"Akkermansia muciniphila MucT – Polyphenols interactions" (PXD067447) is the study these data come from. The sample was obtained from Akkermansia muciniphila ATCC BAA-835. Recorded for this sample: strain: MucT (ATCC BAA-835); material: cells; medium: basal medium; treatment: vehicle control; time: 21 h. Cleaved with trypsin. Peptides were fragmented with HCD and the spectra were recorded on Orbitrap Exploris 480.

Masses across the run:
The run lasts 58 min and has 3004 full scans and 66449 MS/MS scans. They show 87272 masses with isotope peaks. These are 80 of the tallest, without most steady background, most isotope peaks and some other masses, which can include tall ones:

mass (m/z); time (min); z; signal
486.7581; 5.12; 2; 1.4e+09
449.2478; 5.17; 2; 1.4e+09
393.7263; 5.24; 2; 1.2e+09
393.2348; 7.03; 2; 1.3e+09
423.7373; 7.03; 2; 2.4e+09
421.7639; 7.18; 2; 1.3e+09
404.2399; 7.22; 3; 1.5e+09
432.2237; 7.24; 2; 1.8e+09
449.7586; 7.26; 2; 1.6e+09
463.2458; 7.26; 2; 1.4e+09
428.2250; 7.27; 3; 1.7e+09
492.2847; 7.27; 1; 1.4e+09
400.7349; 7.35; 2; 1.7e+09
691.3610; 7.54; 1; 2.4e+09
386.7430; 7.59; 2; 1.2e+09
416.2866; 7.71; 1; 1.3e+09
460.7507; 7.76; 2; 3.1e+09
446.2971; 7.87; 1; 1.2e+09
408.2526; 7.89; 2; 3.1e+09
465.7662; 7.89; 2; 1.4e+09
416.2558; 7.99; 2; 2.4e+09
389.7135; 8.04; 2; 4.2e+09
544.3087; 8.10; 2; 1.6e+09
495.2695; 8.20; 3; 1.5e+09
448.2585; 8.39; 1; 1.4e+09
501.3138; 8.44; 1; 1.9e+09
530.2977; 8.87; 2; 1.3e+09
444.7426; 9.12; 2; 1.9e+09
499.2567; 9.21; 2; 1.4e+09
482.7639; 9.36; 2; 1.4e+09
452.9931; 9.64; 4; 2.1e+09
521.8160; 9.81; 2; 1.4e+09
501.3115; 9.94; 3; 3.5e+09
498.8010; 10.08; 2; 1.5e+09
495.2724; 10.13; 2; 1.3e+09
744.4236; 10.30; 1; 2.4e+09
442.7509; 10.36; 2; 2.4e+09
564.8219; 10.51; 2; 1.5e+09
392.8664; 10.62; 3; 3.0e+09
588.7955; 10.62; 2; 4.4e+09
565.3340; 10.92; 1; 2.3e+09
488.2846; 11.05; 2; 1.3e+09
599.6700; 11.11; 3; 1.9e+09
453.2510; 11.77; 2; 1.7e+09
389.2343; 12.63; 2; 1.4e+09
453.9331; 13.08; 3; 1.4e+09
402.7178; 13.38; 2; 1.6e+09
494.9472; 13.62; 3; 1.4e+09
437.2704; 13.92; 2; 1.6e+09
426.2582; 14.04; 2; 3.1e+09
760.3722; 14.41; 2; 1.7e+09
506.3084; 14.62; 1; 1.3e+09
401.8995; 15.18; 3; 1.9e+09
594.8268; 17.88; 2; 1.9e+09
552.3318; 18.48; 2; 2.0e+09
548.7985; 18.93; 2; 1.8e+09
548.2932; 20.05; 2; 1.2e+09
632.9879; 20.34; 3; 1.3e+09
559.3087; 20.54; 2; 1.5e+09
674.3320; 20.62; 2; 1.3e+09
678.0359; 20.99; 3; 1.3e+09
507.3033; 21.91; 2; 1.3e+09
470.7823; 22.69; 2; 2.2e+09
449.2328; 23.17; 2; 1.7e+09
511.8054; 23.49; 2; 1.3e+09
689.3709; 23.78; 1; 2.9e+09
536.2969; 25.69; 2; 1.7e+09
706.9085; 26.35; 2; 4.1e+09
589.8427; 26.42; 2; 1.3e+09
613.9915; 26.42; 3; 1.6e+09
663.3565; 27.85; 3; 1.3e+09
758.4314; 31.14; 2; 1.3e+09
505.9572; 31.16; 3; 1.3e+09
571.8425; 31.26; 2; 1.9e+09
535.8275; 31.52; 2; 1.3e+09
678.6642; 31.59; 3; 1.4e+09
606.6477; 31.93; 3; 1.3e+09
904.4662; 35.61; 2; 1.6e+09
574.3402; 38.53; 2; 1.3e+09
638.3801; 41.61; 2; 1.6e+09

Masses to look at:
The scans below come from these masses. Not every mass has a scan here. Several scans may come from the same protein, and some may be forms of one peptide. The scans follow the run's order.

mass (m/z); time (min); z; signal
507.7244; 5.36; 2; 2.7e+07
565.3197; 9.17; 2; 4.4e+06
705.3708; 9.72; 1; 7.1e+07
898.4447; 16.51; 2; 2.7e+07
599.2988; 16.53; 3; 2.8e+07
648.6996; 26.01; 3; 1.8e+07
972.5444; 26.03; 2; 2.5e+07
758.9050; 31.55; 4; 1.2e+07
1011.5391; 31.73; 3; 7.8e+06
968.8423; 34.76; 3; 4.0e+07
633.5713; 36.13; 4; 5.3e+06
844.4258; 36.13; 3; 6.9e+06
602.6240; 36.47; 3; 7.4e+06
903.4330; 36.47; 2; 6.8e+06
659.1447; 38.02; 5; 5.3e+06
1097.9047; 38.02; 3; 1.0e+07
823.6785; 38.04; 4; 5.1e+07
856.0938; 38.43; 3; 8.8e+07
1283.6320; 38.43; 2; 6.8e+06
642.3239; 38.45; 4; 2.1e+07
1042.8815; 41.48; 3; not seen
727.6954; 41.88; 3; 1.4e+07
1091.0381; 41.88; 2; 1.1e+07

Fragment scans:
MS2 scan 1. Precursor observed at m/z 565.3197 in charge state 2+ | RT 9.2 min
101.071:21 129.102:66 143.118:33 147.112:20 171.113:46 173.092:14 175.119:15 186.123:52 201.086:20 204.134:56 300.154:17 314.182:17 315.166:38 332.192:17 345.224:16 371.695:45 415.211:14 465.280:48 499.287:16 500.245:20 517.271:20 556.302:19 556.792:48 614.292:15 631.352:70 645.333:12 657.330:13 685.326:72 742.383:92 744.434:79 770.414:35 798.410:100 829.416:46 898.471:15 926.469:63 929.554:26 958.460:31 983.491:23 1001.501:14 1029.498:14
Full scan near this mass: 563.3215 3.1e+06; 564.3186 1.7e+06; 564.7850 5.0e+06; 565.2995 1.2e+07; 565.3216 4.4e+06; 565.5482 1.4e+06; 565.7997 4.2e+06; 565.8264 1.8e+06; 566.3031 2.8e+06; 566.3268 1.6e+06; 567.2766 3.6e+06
Peak identities: 173.092 a2, 175.119 y1, 201.086 b2, 315.166 int EGK, 345.224 y3, 465.280 y9^2+, 499.287 b5, 631.352 y6, 744.434 y7, 929.554 y9
Call: AEGKINTAAVR
ID confidence: 0.99
From: NAD-dependent epimerase/dehydratase (Amuc_0029, B2UL87)
Likely co-fragmented peptide: VAESPQGDAVR, 2+, precursor 564.79. Ions: 171.113 b2, 300.154 b3, 517.271 y5, 645.333 y6, 742.383 y7, 829.416 y8, 958.460 y9, 1029.498 y10

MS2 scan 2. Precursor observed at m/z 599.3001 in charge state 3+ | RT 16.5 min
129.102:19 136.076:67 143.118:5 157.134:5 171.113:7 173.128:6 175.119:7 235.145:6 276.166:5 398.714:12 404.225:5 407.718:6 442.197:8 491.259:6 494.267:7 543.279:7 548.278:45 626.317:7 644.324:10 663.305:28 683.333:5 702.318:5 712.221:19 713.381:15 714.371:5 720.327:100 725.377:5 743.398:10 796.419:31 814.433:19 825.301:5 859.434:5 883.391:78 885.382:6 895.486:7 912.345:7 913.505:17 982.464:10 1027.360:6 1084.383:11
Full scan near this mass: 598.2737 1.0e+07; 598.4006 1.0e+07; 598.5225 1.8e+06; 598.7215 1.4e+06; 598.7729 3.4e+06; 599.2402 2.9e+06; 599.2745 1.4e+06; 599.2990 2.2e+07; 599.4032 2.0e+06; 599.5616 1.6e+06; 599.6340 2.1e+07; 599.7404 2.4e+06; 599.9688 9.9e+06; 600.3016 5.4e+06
Peak identities: 136.076 immonium Y, 143.118 a2, 171.113 b2, 175.119 y1, 276.166 y2, 398.714 b8-H2O^2+, 404.225 y3, 407.718 b8^2+, 442.197 y8^2+, 491.259 y4, 548.278 y5, 663.305 y6, 702.318 y7-H2O, 713.381 b7, 720.327 y7, 796.419 b8-H2O, 814.433 b8, 883.391 y8, 895.486 b9-H2O, 913.505 b9, 982.464 y9
Call: AVKGEDITVYGDGSQTR
ID confidence: 0.99
From: NAD-dependent epimerase/dehydratase (Amuc_0029, B2UL87)

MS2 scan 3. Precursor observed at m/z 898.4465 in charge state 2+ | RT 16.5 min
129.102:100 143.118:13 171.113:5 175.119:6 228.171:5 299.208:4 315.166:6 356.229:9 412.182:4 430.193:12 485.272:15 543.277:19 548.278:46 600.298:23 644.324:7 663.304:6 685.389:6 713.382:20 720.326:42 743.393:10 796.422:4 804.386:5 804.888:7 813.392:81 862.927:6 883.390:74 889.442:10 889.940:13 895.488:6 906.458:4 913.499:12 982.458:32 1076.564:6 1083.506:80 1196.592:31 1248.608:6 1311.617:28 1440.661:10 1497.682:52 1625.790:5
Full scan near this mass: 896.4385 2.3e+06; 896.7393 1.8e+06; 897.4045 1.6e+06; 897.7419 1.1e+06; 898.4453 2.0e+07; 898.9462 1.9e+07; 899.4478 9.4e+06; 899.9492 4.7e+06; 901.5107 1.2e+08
The same neutral mass as scan 2, at another charge and at about the same time. Shared peaks include that scan's b7, b9, y1, y5, y6, y7, y8 and y9.
Peak identities: 143.118 a2, 171.113 b2, 175.119 y1, 228.171 int VK, 299.208 b3, 315.166 int KGE, 356.229 b4, 430.193 int KGED, 485.272 b5, 548.278 y5, 600.298 b6, 663.304 y6, 685.389 a7, 713.382 b7, 720.326 y7, 796.422 b8-H2O, 804.386 y15-H2O^2+, 804.888 y15-H2O^2+ iso1, 813.392 y15^2+, 862.927 y16^2+, 883.390 y8, 889.442 precursor-H2O^2+, 889.940 precursor-H2O^2+ iso1, 895.488 b9-H2O, 913.499 b9, 982.458 y9, 1076.564 b10, 1083.506 y10, 1196.592 y11, 1248.608 b12, 1311.617 y12, 1440.661 y13, 1497.682 y14, 1625.790 y15
Call: AVKGEDITVYGDGSQTR
ID confidence: 0.99
From: NAD-dependent epimerase/dehydratase (Amuc_0029, B2UL87)

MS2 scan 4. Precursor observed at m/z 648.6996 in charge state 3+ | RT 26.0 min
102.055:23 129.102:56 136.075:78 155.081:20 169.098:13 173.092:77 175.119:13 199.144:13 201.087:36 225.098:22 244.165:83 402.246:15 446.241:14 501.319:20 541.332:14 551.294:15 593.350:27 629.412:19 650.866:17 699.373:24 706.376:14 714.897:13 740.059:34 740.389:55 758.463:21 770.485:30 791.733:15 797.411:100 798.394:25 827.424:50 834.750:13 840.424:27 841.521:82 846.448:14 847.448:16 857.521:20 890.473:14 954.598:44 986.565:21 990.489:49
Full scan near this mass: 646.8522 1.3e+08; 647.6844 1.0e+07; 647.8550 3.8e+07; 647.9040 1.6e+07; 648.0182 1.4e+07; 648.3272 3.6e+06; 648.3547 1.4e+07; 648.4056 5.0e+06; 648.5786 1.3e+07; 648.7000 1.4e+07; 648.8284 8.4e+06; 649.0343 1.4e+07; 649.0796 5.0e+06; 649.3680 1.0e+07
Peak identities: 129.102 y1-H2O, 136.075 immonium Y, 244.165 y2, 541.332 y5, 770.485 b8, 827.424 y8, 841.521 b9, 890.473 b18-H2O^2+, 954.598 b10, 990.489 y9
Call: KIVLASSAAIYGDNPTVPK
ID confidence: 0.90
From: NAD-dependent epimerase/dehydratase (Amuc_0029, B2UL87)
Likely co-fragmented peptide: AEGDLRENGGYQDAKEVEKVLNR, 4+, precursor 648.33. Ions: 175.119 y1, 201.087 b2, 402.246 y3, 629.412 y5, 857.521 y7, 986.565 y8

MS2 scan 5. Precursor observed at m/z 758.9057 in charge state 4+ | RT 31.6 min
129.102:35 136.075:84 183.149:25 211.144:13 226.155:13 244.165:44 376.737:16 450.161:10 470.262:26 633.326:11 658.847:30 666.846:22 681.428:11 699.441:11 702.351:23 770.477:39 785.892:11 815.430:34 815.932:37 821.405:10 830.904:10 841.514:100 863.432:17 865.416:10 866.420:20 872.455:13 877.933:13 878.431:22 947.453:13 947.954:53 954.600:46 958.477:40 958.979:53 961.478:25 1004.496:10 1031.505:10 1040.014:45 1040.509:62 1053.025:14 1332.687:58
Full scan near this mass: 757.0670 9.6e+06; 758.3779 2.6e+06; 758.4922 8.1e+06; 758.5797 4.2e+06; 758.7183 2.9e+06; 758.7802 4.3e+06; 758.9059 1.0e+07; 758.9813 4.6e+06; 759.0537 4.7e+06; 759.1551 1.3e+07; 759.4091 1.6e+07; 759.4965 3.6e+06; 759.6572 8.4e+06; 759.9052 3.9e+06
Relative to scan 4, this peptide measures about 1088.52 Da heavier. Recurring here: scan 4's b8, b9, b10 and y2.
Peak identities: 129.102 y1-H2O, 136.075 immonium Y, 226.155 y2-H2O, 244.165 y2, 376.737 b8-H2O^2+, 450.161 int YGDN, 470.262 y4, 633.326 y5, 666.846 y11^2+, 681.428 b7-H2O, 699.441 b7, 770.477 b8, 815.430 y14^2+, 815.932 y14^2+ iso1, 841.514 b9, 865.416 y7, 872.455 y15^2+, 954.600 b10, 958.477 y17^2+, 958.979 y17^2+ iso1, 1031.505 y18-NH3^2+, 1040.014 y18^2+, 1040.509 y18^2+ iso1, 1332.687 y11
Call: KIVLASSAAIYGDNPTVPKLETMYPEPK
ID confidence: 0.90
From: NAD-dependent epimerase/dehydratase (Amuc_0029, B2UL87)

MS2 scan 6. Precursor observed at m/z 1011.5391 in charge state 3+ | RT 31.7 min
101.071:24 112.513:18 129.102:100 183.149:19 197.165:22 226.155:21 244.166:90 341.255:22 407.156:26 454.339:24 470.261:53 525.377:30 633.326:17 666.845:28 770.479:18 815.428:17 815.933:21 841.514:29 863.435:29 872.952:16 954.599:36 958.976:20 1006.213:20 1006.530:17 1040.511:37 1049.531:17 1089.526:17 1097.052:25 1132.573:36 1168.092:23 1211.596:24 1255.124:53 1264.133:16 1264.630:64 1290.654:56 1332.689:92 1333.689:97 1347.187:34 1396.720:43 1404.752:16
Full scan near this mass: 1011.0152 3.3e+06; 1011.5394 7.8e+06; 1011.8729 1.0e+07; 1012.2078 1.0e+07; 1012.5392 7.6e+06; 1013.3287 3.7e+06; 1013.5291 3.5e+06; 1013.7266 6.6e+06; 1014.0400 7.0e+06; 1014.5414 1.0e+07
Same neutral mass as scan 5, at another charge and at about the same time. Recurring here: that scan's b9, b10, y2, y4, y5, y11, y11^2+ and y14^2+.
Peak identities: 129.102 y1-H2O, 226.155 y2-H2O, 244.166 y2, 341.255 b3, 454.339 b4, 470.261 y4, 525.377 b5, 633.326 y5, 666.845 y11^2+, 770.479 b8, 815.428 y14^2+, 815.933 y14^2+ iso1, 841.514 b9, 954.599 b10, 1089.526 y9-H2O, 1332.689 y11, 1333.689 y11 iso1
Call: KIVLASSAAIYGDNPTVPKLETMYPEPK
ID confidence: 0.90
From: NAD-dependent epimerase/dehydratase (Amuc_0029, B2UL87)

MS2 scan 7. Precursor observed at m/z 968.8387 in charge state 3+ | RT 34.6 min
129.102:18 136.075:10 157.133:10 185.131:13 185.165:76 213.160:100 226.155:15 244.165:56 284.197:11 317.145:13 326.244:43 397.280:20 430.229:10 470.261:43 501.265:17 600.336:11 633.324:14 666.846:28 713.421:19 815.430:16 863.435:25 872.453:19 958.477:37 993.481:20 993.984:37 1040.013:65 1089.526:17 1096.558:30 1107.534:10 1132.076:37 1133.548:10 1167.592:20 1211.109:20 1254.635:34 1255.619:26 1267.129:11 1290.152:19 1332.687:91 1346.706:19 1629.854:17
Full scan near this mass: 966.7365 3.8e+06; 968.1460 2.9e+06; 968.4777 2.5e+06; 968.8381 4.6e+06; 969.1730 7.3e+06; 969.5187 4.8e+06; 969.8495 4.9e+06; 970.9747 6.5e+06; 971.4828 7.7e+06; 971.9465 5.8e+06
Against scan 5, the neutral mass is about 128.10 Da lighter. The peaks in common include that scan's y4, y5, y11, y11^2+, y14^2+, y15^2+, y17^2+ and y18^2+. Shifted by that mass: that scan's b9 to 713.421 (b8 here).
Peak identities: 129.102 y1-H2O, 136.075 immonium Y, 185.165 a2, 213.160 b2, 226.155 y2-H2O, 244.165 y2, 284.197 int VLA, 317.145 int ASSA, 326.244 b3, 397.280 b4, 470.261 y4, 633.324 y5, 666.846 y11^2+, 713.421 b8, 815.430 y14^2+, 872.453 y15^2+, 958.477 y17^2+, 1040.013 y18^2+, 1089.526 y9-H2O, 1096.558 y19^2+, 1107.534 y9, 1132.076 y20^2+, 1167.592 y21^2+, 1211.109 y22^2+, 1332.687 y11, 1629.854 y14
Call: IVLASSAAIYGDNPTVPKLETMYPEPK
ID confidence: 0.99
From: NAD-dependent epimerase/dehydratase (Amuc_0029, B2UL87)

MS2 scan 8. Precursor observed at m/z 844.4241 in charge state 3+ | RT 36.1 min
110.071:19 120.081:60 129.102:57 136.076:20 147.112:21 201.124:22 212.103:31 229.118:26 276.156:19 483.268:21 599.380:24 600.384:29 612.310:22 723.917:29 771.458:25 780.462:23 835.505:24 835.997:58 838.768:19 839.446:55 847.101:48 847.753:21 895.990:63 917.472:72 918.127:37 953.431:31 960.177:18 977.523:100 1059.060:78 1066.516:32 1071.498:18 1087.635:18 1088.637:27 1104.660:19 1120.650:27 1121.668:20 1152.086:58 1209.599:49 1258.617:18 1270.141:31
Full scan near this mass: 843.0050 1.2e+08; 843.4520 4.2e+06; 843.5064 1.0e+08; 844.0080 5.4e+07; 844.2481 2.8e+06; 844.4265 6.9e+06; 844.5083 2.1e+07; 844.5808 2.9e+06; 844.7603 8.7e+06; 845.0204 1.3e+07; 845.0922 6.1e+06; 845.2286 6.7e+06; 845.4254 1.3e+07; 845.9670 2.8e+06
Peak identities: 120.081 immonium F, 136.076 immonium Y, 201.124 a2, 229.118 b2, 839.446 y15^2+, 895.990 y16^2+, 977.523 y17^2+, 1059.060 y18^2+, 1152.086 y20^2+, 1209.599 y21^2+
Call: LDGEYYLNMFRAEGKINTAAVR
ID confidence: 0.90
From: NAD-dependent epimerase/dehydratase (Amuc_0029, B2UL87)
Likely co-fragmented peptide: SSDIIHDGAGLFSGLPNPMTVGRYHSLVVQSKEDEPNPR, 5+, precursor 844.82. Ions: 483.268 y4, 612.310 y5, 953.431 b10, 1066.516 b11

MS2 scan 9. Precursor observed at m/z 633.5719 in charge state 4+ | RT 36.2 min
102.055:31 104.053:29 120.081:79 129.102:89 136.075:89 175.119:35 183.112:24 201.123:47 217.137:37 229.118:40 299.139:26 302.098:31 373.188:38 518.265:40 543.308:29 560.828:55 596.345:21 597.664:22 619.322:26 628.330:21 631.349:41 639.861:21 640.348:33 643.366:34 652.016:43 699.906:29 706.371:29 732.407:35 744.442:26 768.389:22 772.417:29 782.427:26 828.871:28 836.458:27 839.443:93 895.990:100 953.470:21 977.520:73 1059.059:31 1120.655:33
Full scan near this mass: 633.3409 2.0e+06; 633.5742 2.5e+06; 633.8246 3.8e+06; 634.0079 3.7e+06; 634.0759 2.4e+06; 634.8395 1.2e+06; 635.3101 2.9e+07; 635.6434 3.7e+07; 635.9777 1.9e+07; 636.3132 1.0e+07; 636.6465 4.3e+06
The same neutral mass as scan 8, at another charge and at about the same time. Recurring here: that scan's b2, y15^2+, y16^2+, y17^2+ and y18^2+.
Peak identities: 102.055 immonium E, 104.053 immonium M, 120.081 immonium F, 136.075 immonium Y, 175.119 y1, 201.123 a2, 229.118 b2, 302.098 int DGE, 597.664 y16^3+, 631.349 y6, 643.366 y12^2+, 652.016 y17^3+, 706.371 y18^3+, 744.442 y7, 768.389 y20^3+, 782.427 y14^2+, 839.443 y15^2+, 895.990 y16^2+, 977.520 y17^2+, 1059.059 y18^2+
Call: LDGEYYLNMFRAEGKINTAAVR
ID confidence: 0.90
From: NAD-dependent epimerase/dehydratase (Amuc_0029, B2UL87)

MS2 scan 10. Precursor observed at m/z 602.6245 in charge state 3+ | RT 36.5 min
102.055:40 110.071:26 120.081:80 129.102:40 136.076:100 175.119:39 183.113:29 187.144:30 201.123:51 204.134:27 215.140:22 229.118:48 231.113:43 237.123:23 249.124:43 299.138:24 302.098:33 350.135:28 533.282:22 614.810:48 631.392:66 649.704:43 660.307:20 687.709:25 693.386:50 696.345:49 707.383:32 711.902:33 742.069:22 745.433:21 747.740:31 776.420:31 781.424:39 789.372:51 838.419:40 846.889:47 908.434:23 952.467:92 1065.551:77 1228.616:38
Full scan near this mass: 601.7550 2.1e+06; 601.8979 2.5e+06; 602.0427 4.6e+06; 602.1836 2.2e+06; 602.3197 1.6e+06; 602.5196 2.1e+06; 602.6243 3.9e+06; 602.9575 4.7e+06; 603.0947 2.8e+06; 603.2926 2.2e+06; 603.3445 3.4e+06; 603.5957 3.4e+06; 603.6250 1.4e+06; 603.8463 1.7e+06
Relative to scan 8, this peptide measures about 725.40 Da lighter. Shared peaks include scan 8's b2. Moved by the same mass, divided by the ion's charge: scan 8's y16^2+ to 533.282 (y9^2+ here), y17^2+ to 614.810 (y10^2+ here), y18^2+ to 696.345 (y11^2+ here), y20^2+ to 789.372 (y13^2+ here), y21^2+ to 846.889 (y14^2+ here).
Peak identities: 102.055 immonium E, 120.081 immonium F, 129.102 y1-H2O, 136.076 immonium Y, 201.123 a2, 204.134 y2, 229.118 b2, 302.098 int DGE, 350.135 int GEY, 533.282 y9^2+, 614.810 y10^2+, 696.345 y11^2+, 707.383 y6, 789.372 y13^2+, 838.419 y7, 846.889 y14^2+, 952.467 y8, 1065.551 y9, 1228.616 y10
Call: LDGEYYLNMFRAEGK
ID confidence: 0.99
From: NAD-dependent epimerase/dehydratase (Amuc_0029, B2UL87)

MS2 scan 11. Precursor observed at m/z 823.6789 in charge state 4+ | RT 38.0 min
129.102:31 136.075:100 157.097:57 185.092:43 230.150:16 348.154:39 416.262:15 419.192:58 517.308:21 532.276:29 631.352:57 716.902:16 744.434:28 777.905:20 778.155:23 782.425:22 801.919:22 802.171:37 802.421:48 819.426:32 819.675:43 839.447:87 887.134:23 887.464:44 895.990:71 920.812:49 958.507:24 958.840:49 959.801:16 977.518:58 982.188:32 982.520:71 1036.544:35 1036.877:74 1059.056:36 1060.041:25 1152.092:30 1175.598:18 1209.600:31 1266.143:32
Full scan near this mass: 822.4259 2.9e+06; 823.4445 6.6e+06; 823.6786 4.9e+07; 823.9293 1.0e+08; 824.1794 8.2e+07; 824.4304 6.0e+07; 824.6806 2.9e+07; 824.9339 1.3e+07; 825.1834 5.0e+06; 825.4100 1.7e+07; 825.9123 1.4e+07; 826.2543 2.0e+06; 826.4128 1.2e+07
Compared with scan 9, the neutral mass is about 760.43 Da heavier. Shared peaks include scan 9's y6, y7, y14^2+, y15^2+, y16^2+, y17^2+ and y18^2+.
Peak identities: 136.075 immonium Y, 157.097 a2, 185.092 b2, 230.150 int TK, 348.154 b3, 416.262 y4, 419.192 b4, 517.308 y5, 532.276 b5, 631.352 y6, 716.902 y13^2+, 744.434 y7, 782.425 y14^2+, 801.919 y28^4+, 802.171 y28^4+ iso1, 802.421 y28^4+ iso2, 819.426 precursor-NH3^4+, 819.675 precursor-NH3^4+ iso1, 839.447 y15^2+, 887.134 y23^3+, 887.464 y16-NH3^2+, 895.990 y16^2+, 920.812 y24^3+, 958.507 y25^3+, 958.840 y25^3+ iso1, 977.518 y17^2+, 982.188 y26^3+, 982.520 y26^3+ iso1, 1036.544 y27^3+, 1036.877 y27^3+ iso1, 1059.056 y18^2+, 1152.092 y20^2+, 1175.598 b11, 1209.600 y21^2+, 1266.143 y22^2+
Call: SPYAITKLDGEYYLNMFRAEGKINTAAVR
ID confidence: 0.99
From: NAD-dependent epimerase/dehydratase (Amuc_0029, B2UL87)

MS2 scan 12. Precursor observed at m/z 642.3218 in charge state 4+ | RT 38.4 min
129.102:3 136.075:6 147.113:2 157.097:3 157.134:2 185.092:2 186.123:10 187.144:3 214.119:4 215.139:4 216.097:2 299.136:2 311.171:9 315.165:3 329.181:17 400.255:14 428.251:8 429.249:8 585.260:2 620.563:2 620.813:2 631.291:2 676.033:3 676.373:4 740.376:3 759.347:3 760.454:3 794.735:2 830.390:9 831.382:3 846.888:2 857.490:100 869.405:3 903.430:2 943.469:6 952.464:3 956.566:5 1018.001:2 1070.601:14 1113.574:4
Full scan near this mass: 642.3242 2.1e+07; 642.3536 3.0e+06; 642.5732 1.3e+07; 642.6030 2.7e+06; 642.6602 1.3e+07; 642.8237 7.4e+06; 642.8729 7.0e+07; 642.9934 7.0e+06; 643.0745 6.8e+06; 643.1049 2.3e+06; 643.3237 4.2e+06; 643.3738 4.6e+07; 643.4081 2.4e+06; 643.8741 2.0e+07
Compared with scan 11, this peptide measures about 725.43 Da lighter. The peaks in common include scan 11's b2. Moved by the same mass, divided by the ion's charge: scan 11's y21^2+ to 846.888 (y14^2+ here), y22^2+ to 903.430 (y15^2+ here), y26^3+ to 740.376 (y19^3+ here), y27^3+ to 794.735 (y20^3+ here), y28^4+ to 620.563 (y21^4+ here).
Peak identities: 129.102 y1-H2O, 136.075 immonium Y, 147.113 y1, 157.097 a2, 185.092 b2, 186.123 y2-H2O, 315.165 y3-H2O, 620.563 y21^4+, 620.813 y21^4+ iso1, 740.376 y19^3+, 794.735 y20^3+, 846.888 y14^2+, 903.430 y15^2+, 952.464 y8, 1018.001 y17^2+
Call: SPYAITKLDGEYYLNMFRAEGK
ID confidence: 0.90
From: NAD-dependent epimerase/dehydratase (Amuc_0029, B2UL87)
Likely co-fragmented peptide: LTNVPMLEVLR, 2+, precursor 642.87. Ions: 215.139 b2, 329.181 b3, 428.251 b4, 857.490 y7, 1070.601 y9

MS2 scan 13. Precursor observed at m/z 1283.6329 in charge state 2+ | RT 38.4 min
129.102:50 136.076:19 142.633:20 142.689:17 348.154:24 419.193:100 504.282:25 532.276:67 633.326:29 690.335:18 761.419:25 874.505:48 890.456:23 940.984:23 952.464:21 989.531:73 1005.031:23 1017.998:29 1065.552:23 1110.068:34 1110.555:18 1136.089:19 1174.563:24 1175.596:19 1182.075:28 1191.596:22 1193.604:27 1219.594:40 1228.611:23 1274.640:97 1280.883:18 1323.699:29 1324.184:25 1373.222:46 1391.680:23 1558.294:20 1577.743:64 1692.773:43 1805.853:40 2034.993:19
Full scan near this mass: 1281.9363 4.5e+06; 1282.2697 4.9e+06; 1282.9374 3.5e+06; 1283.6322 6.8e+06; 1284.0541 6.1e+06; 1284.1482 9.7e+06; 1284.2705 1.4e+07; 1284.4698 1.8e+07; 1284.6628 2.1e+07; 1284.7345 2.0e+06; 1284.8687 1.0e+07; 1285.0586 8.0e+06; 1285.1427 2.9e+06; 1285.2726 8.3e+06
Compared with scan 11, this peptide measures about 725.44 Da lighter. The peaks in common include scan 11's b3, b4, b5 and b11.
Peak identities: 129.102 y1-H2O, 136.076 immonium Y, 348.154 b3, 419.193 b4, 504.282 a5, 532.276 b5, 633.326 b6, 761.419 b7, 874.505 b8, 952.464 y8, 989.531 b9, 1017.998 y17^2+, 1065.552 y9, 1110.068 y19^2+, 1175.596 b11, 1182.075 b20^2+, 1191.596 y20^2+, 1228.611 y10, 1274.640 precursor-H2O^2+, 1391.680 y11, 1577.743 y13, 1692.773 y14, 1805.853 y15, 2034.993 y17
Call: SPYAITKLDGEYYLNMFRAEGK
ID confidence: 0.99
From: NAD-dependent epimerase/dehydratase (Amuc_0029, B2UL87)

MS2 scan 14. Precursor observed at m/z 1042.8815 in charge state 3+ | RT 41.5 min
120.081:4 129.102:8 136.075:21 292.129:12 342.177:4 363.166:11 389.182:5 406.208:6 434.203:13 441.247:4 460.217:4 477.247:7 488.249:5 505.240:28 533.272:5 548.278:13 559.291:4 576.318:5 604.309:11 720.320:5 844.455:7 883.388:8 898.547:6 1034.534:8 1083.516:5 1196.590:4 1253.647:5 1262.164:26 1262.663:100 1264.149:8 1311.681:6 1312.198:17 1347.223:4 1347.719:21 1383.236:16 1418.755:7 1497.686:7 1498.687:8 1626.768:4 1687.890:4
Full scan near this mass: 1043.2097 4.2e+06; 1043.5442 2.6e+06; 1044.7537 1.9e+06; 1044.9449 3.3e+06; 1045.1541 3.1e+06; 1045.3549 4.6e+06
Compared with scan 2, the neutral mass is about 1330.74 Da heavier. Shared peaks include scan 2's y5, y7 and y8.
Peak identities: 120.081 immonium F, 136.075 immonium Y, 292.129 b3, 363.166 b4, 406.208 a5, 434.203 b5, 477.247 a6, 505.240 b6, 548.278 y5, 604.309 b7, 720.320 y7, 883.388 y8, 1083.516 y10, 1196.590 y11, 1253.647 y23-NH3^2+, 1262.164 y23^2+, 1311.681 y24^2+, 1347.223 y25^2+, 1497.686 y14, 1498.687 y14 iso1
Call: GAYAAAVPIFIEKAVKGEDITVYGDGSQTR
ID confidence: 0.90
From: NAD-dependent epimerase/dehydratase (Amuc_0029, B2UL87)

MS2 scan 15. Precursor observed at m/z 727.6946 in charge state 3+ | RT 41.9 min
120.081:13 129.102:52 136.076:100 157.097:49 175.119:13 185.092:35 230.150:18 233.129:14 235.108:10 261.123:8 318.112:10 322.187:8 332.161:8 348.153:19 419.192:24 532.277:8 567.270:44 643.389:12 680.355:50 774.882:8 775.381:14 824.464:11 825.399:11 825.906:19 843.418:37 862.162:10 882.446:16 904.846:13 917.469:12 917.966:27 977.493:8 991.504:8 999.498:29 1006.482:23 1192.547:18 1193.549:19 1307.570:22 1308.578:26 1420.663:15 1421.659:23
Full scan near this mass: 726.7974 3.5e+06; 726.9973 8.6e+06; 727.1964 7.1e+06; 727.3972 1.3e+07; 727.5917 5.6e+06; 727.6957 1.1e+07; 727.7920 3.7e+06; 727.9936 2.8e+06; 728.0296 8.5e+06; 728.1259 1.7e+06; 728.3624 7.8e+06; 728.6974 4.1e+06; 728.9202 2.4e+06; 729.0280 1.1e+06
Relative to scan 13, the neutral mass is about 385.19 Da lighter. Recurring here: that scan's b3, b4 and b5. Shifted by that mass: scan 13's y8 to 567.270 (y4 here), y9 to 680.355 (y5 here), y10 to 843.418 (y6 here), y11 to 1006.482 (y7 here), y13 to 1192.547 (y9 here).
Peak identities: 120.081 immonium F, 136.076 immonium Y, 157.097 a2, 175.119 y1, 185.092 b2, 230.150 int TK, 233.129 int PY-CO, 235.108 int YA, 261.123 int PY, 322.187 y2, 332.161 int PYA, 348.153 b3, 419.192 b4, 532.277 b5, 567.270 y4, 680.355 y5, 774.882 y12^2+, 775.381 y12^2+ iso1, 825.399 y13^2+, 825.906 y13^2+ iso1, 843.418 y6, 917.469 y15^2+, 1006.482 y7, 1192.547 y9, 1193.549 y9 iso1, 1307.570 y10, 1308.578 y10 iso1, 1420.663 y11, 1421.659 y11 iso1
Call: SPYAITKLDGEYYLNMFR
ID confidence: 0.99
From: NAD-dependent epimerase/dehydratase (Amuc_0029, B2UL87)

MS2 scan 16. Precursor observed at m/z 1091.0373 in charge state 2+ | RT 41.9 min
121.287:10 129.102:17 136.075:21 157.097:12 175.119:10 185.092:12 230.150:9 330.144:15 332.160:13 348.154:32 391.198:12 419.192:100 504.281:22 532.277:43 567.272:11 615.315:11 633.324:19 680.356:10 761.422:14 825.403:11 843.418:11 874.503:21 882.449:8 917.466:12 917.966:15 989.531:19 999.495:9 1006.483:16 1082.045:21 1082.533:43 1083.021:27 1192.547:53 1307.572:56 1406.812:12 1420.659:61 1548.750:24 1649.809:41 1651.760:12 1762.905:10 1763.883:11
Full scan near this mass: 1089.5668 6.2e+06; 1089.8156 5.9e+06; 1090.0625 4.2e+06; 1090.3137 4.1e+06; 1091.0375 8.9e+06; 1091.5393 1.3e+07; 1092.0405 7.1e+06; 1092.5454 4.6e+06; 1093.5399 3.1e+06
Same neutral mass as scan 15, at another charge and at about the same time. Shared peaks include scan 15's y5, y6, y7, y9, y10, y11, y13^2+ and y15^2+.
Peak identities: 136.075 immonium Y, 157.097 a2, 175.119 y1, 185.092 b2, 230.150 int TK, 330.144 b3-H2O, 332.160 int PYA, 348.154 b3, 391.198 a4, 419.192 b4, 504.281 a5, 532.277 b5, 567.272 y4, 615.315 b6-H2O, 633.324 b6, 680.356 y5, 761.422 b7, 825.403 y13^2+, 843.418 y6, 874.503 b8, 917.466 y15^2+, 917.966 y15^2+ iso1, 989.531 b9, 1006.483 y7, 1082.533 precursor-NH3^2+, 1192.547 y9, 1307.572 y10, 1420.659 y11, 1548.750 y12, 1649.809 y13
Call: SPYAITKLDGEYYLNMFR
ID confidence: 0.99
From: NAD-dependent epimerase/dehydratase (Amuc_0029, B2UL87)

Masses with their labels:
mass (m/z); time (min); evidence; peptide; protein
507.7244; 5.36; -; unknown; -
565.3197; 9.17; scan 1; AEGKINTAAVR; NAD-dependent epimerase/dehydratase (B2UL87)
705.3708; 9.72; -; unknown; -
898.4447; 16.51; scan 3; AVKGEDITVYGDGSQTR; NAD-dependent epimerase/dehydratase (B2UL87)
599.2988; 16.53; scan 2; AVKGEDITVYGDGSQTR; NAD-dependent epimerase/dehydratase (B2UL87)
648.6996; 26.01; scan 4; KIVLASSAAIYGDNPTVPK; NAD-dependent epimerase/dehydratase (B2UL87)
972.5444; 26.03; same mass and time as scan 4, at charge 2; KIVLASSAAIYGDNPTVPK; NAD-dependent epimerase/dehydratase (B2UL87)
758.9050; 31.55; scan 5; KIVLASSAAIYGDNPTVPKLETMYPEPK; NAD-dependent epimerase/dehydratase (B2UL87)
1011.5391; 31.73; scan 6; KIVLASSAAIYGDNPTVPKLETMYPEPK; NAD-dependent epimerase/dehydratase (B2UL87)
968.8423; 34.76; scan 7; IVLASSAAIYGDNPTVPKLETMYPEPK; NAD-dependent epimerase/dehydratase (B2UL87)
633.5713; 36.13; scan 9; LDGEYYLNMFRAEGKINTAAVR; NAD-dependent epimerase/dehydratase (B2UL87)
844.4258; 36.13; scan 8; LDGEYYLNMFRAEGKINTAAVR; NAD-dependent epimerase/dehydratase (B2UL87)
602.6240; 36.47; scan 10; LDGEYYLNMFRAEGK; NAD-dependent epimerase/dehydratase (B2UL87)
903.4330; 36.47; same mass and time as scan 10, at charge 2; LDGEYYLNMFRAEGK; NAD-dependent epimerase/dehydratase (B2UL87)
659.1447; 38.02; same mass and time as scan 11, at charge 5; SPYAITKLDGEYYLNMFRAEGKINTAAVR; NAD-dependent epimerase/dehydratase (B2UL87)
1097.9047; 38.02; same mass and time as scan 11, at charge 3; SPYAITKLDGEYYLNMFRAEGKINTAAVR; NAD-dependent epimerase/dehydratase (B2UL87)
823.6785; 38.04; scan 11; SPYAITKLDGEYYLNMFRAEGKINTAAVR; NAD-dependent epimerase/dehydratase (B2UL87)
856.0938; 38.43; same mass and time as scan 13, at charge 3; SPYAITKLDGEYYLNMFRAEGK; NAD-dependent epimerase/dehydratase (B2UL87)
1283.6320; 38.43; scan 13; SPYAITKLDGEYYLNMFRAEGK; NAD-dependent epimerase/dehydratase (B2UL87)
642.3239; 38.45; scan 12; SPYAITKLDGEYYLNMFRAEGK; NAD-dependent epimerase/dehydratase (B2UL87)
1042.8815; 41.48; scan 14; GAYAAAVPIFIEKAVKGEDITVYGDGSQTR; NAD-dependent epimerase/dehydratase (B2UL87)
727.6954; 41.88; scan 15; SPYAITKLDGEYYLNMFR; NAD-dependent epimerase/dehydratase (B2UL87)
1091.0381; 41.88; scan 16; SPYAITKLDGEYYLNMFR; NAD-dependent epimerase/dehydratase (B2UL87)

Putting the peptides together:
- Scans 1, 2, 3, 4, 5, 6, 7, 8, 9, 10, 11, 12, 13, 14, 15 and 16: 11 peptides of NAD-dependent epimerase/dehydratase (Amuc_0029, B2UL87). These scans cover residues 110-166 and 179-208 of its 308 residues.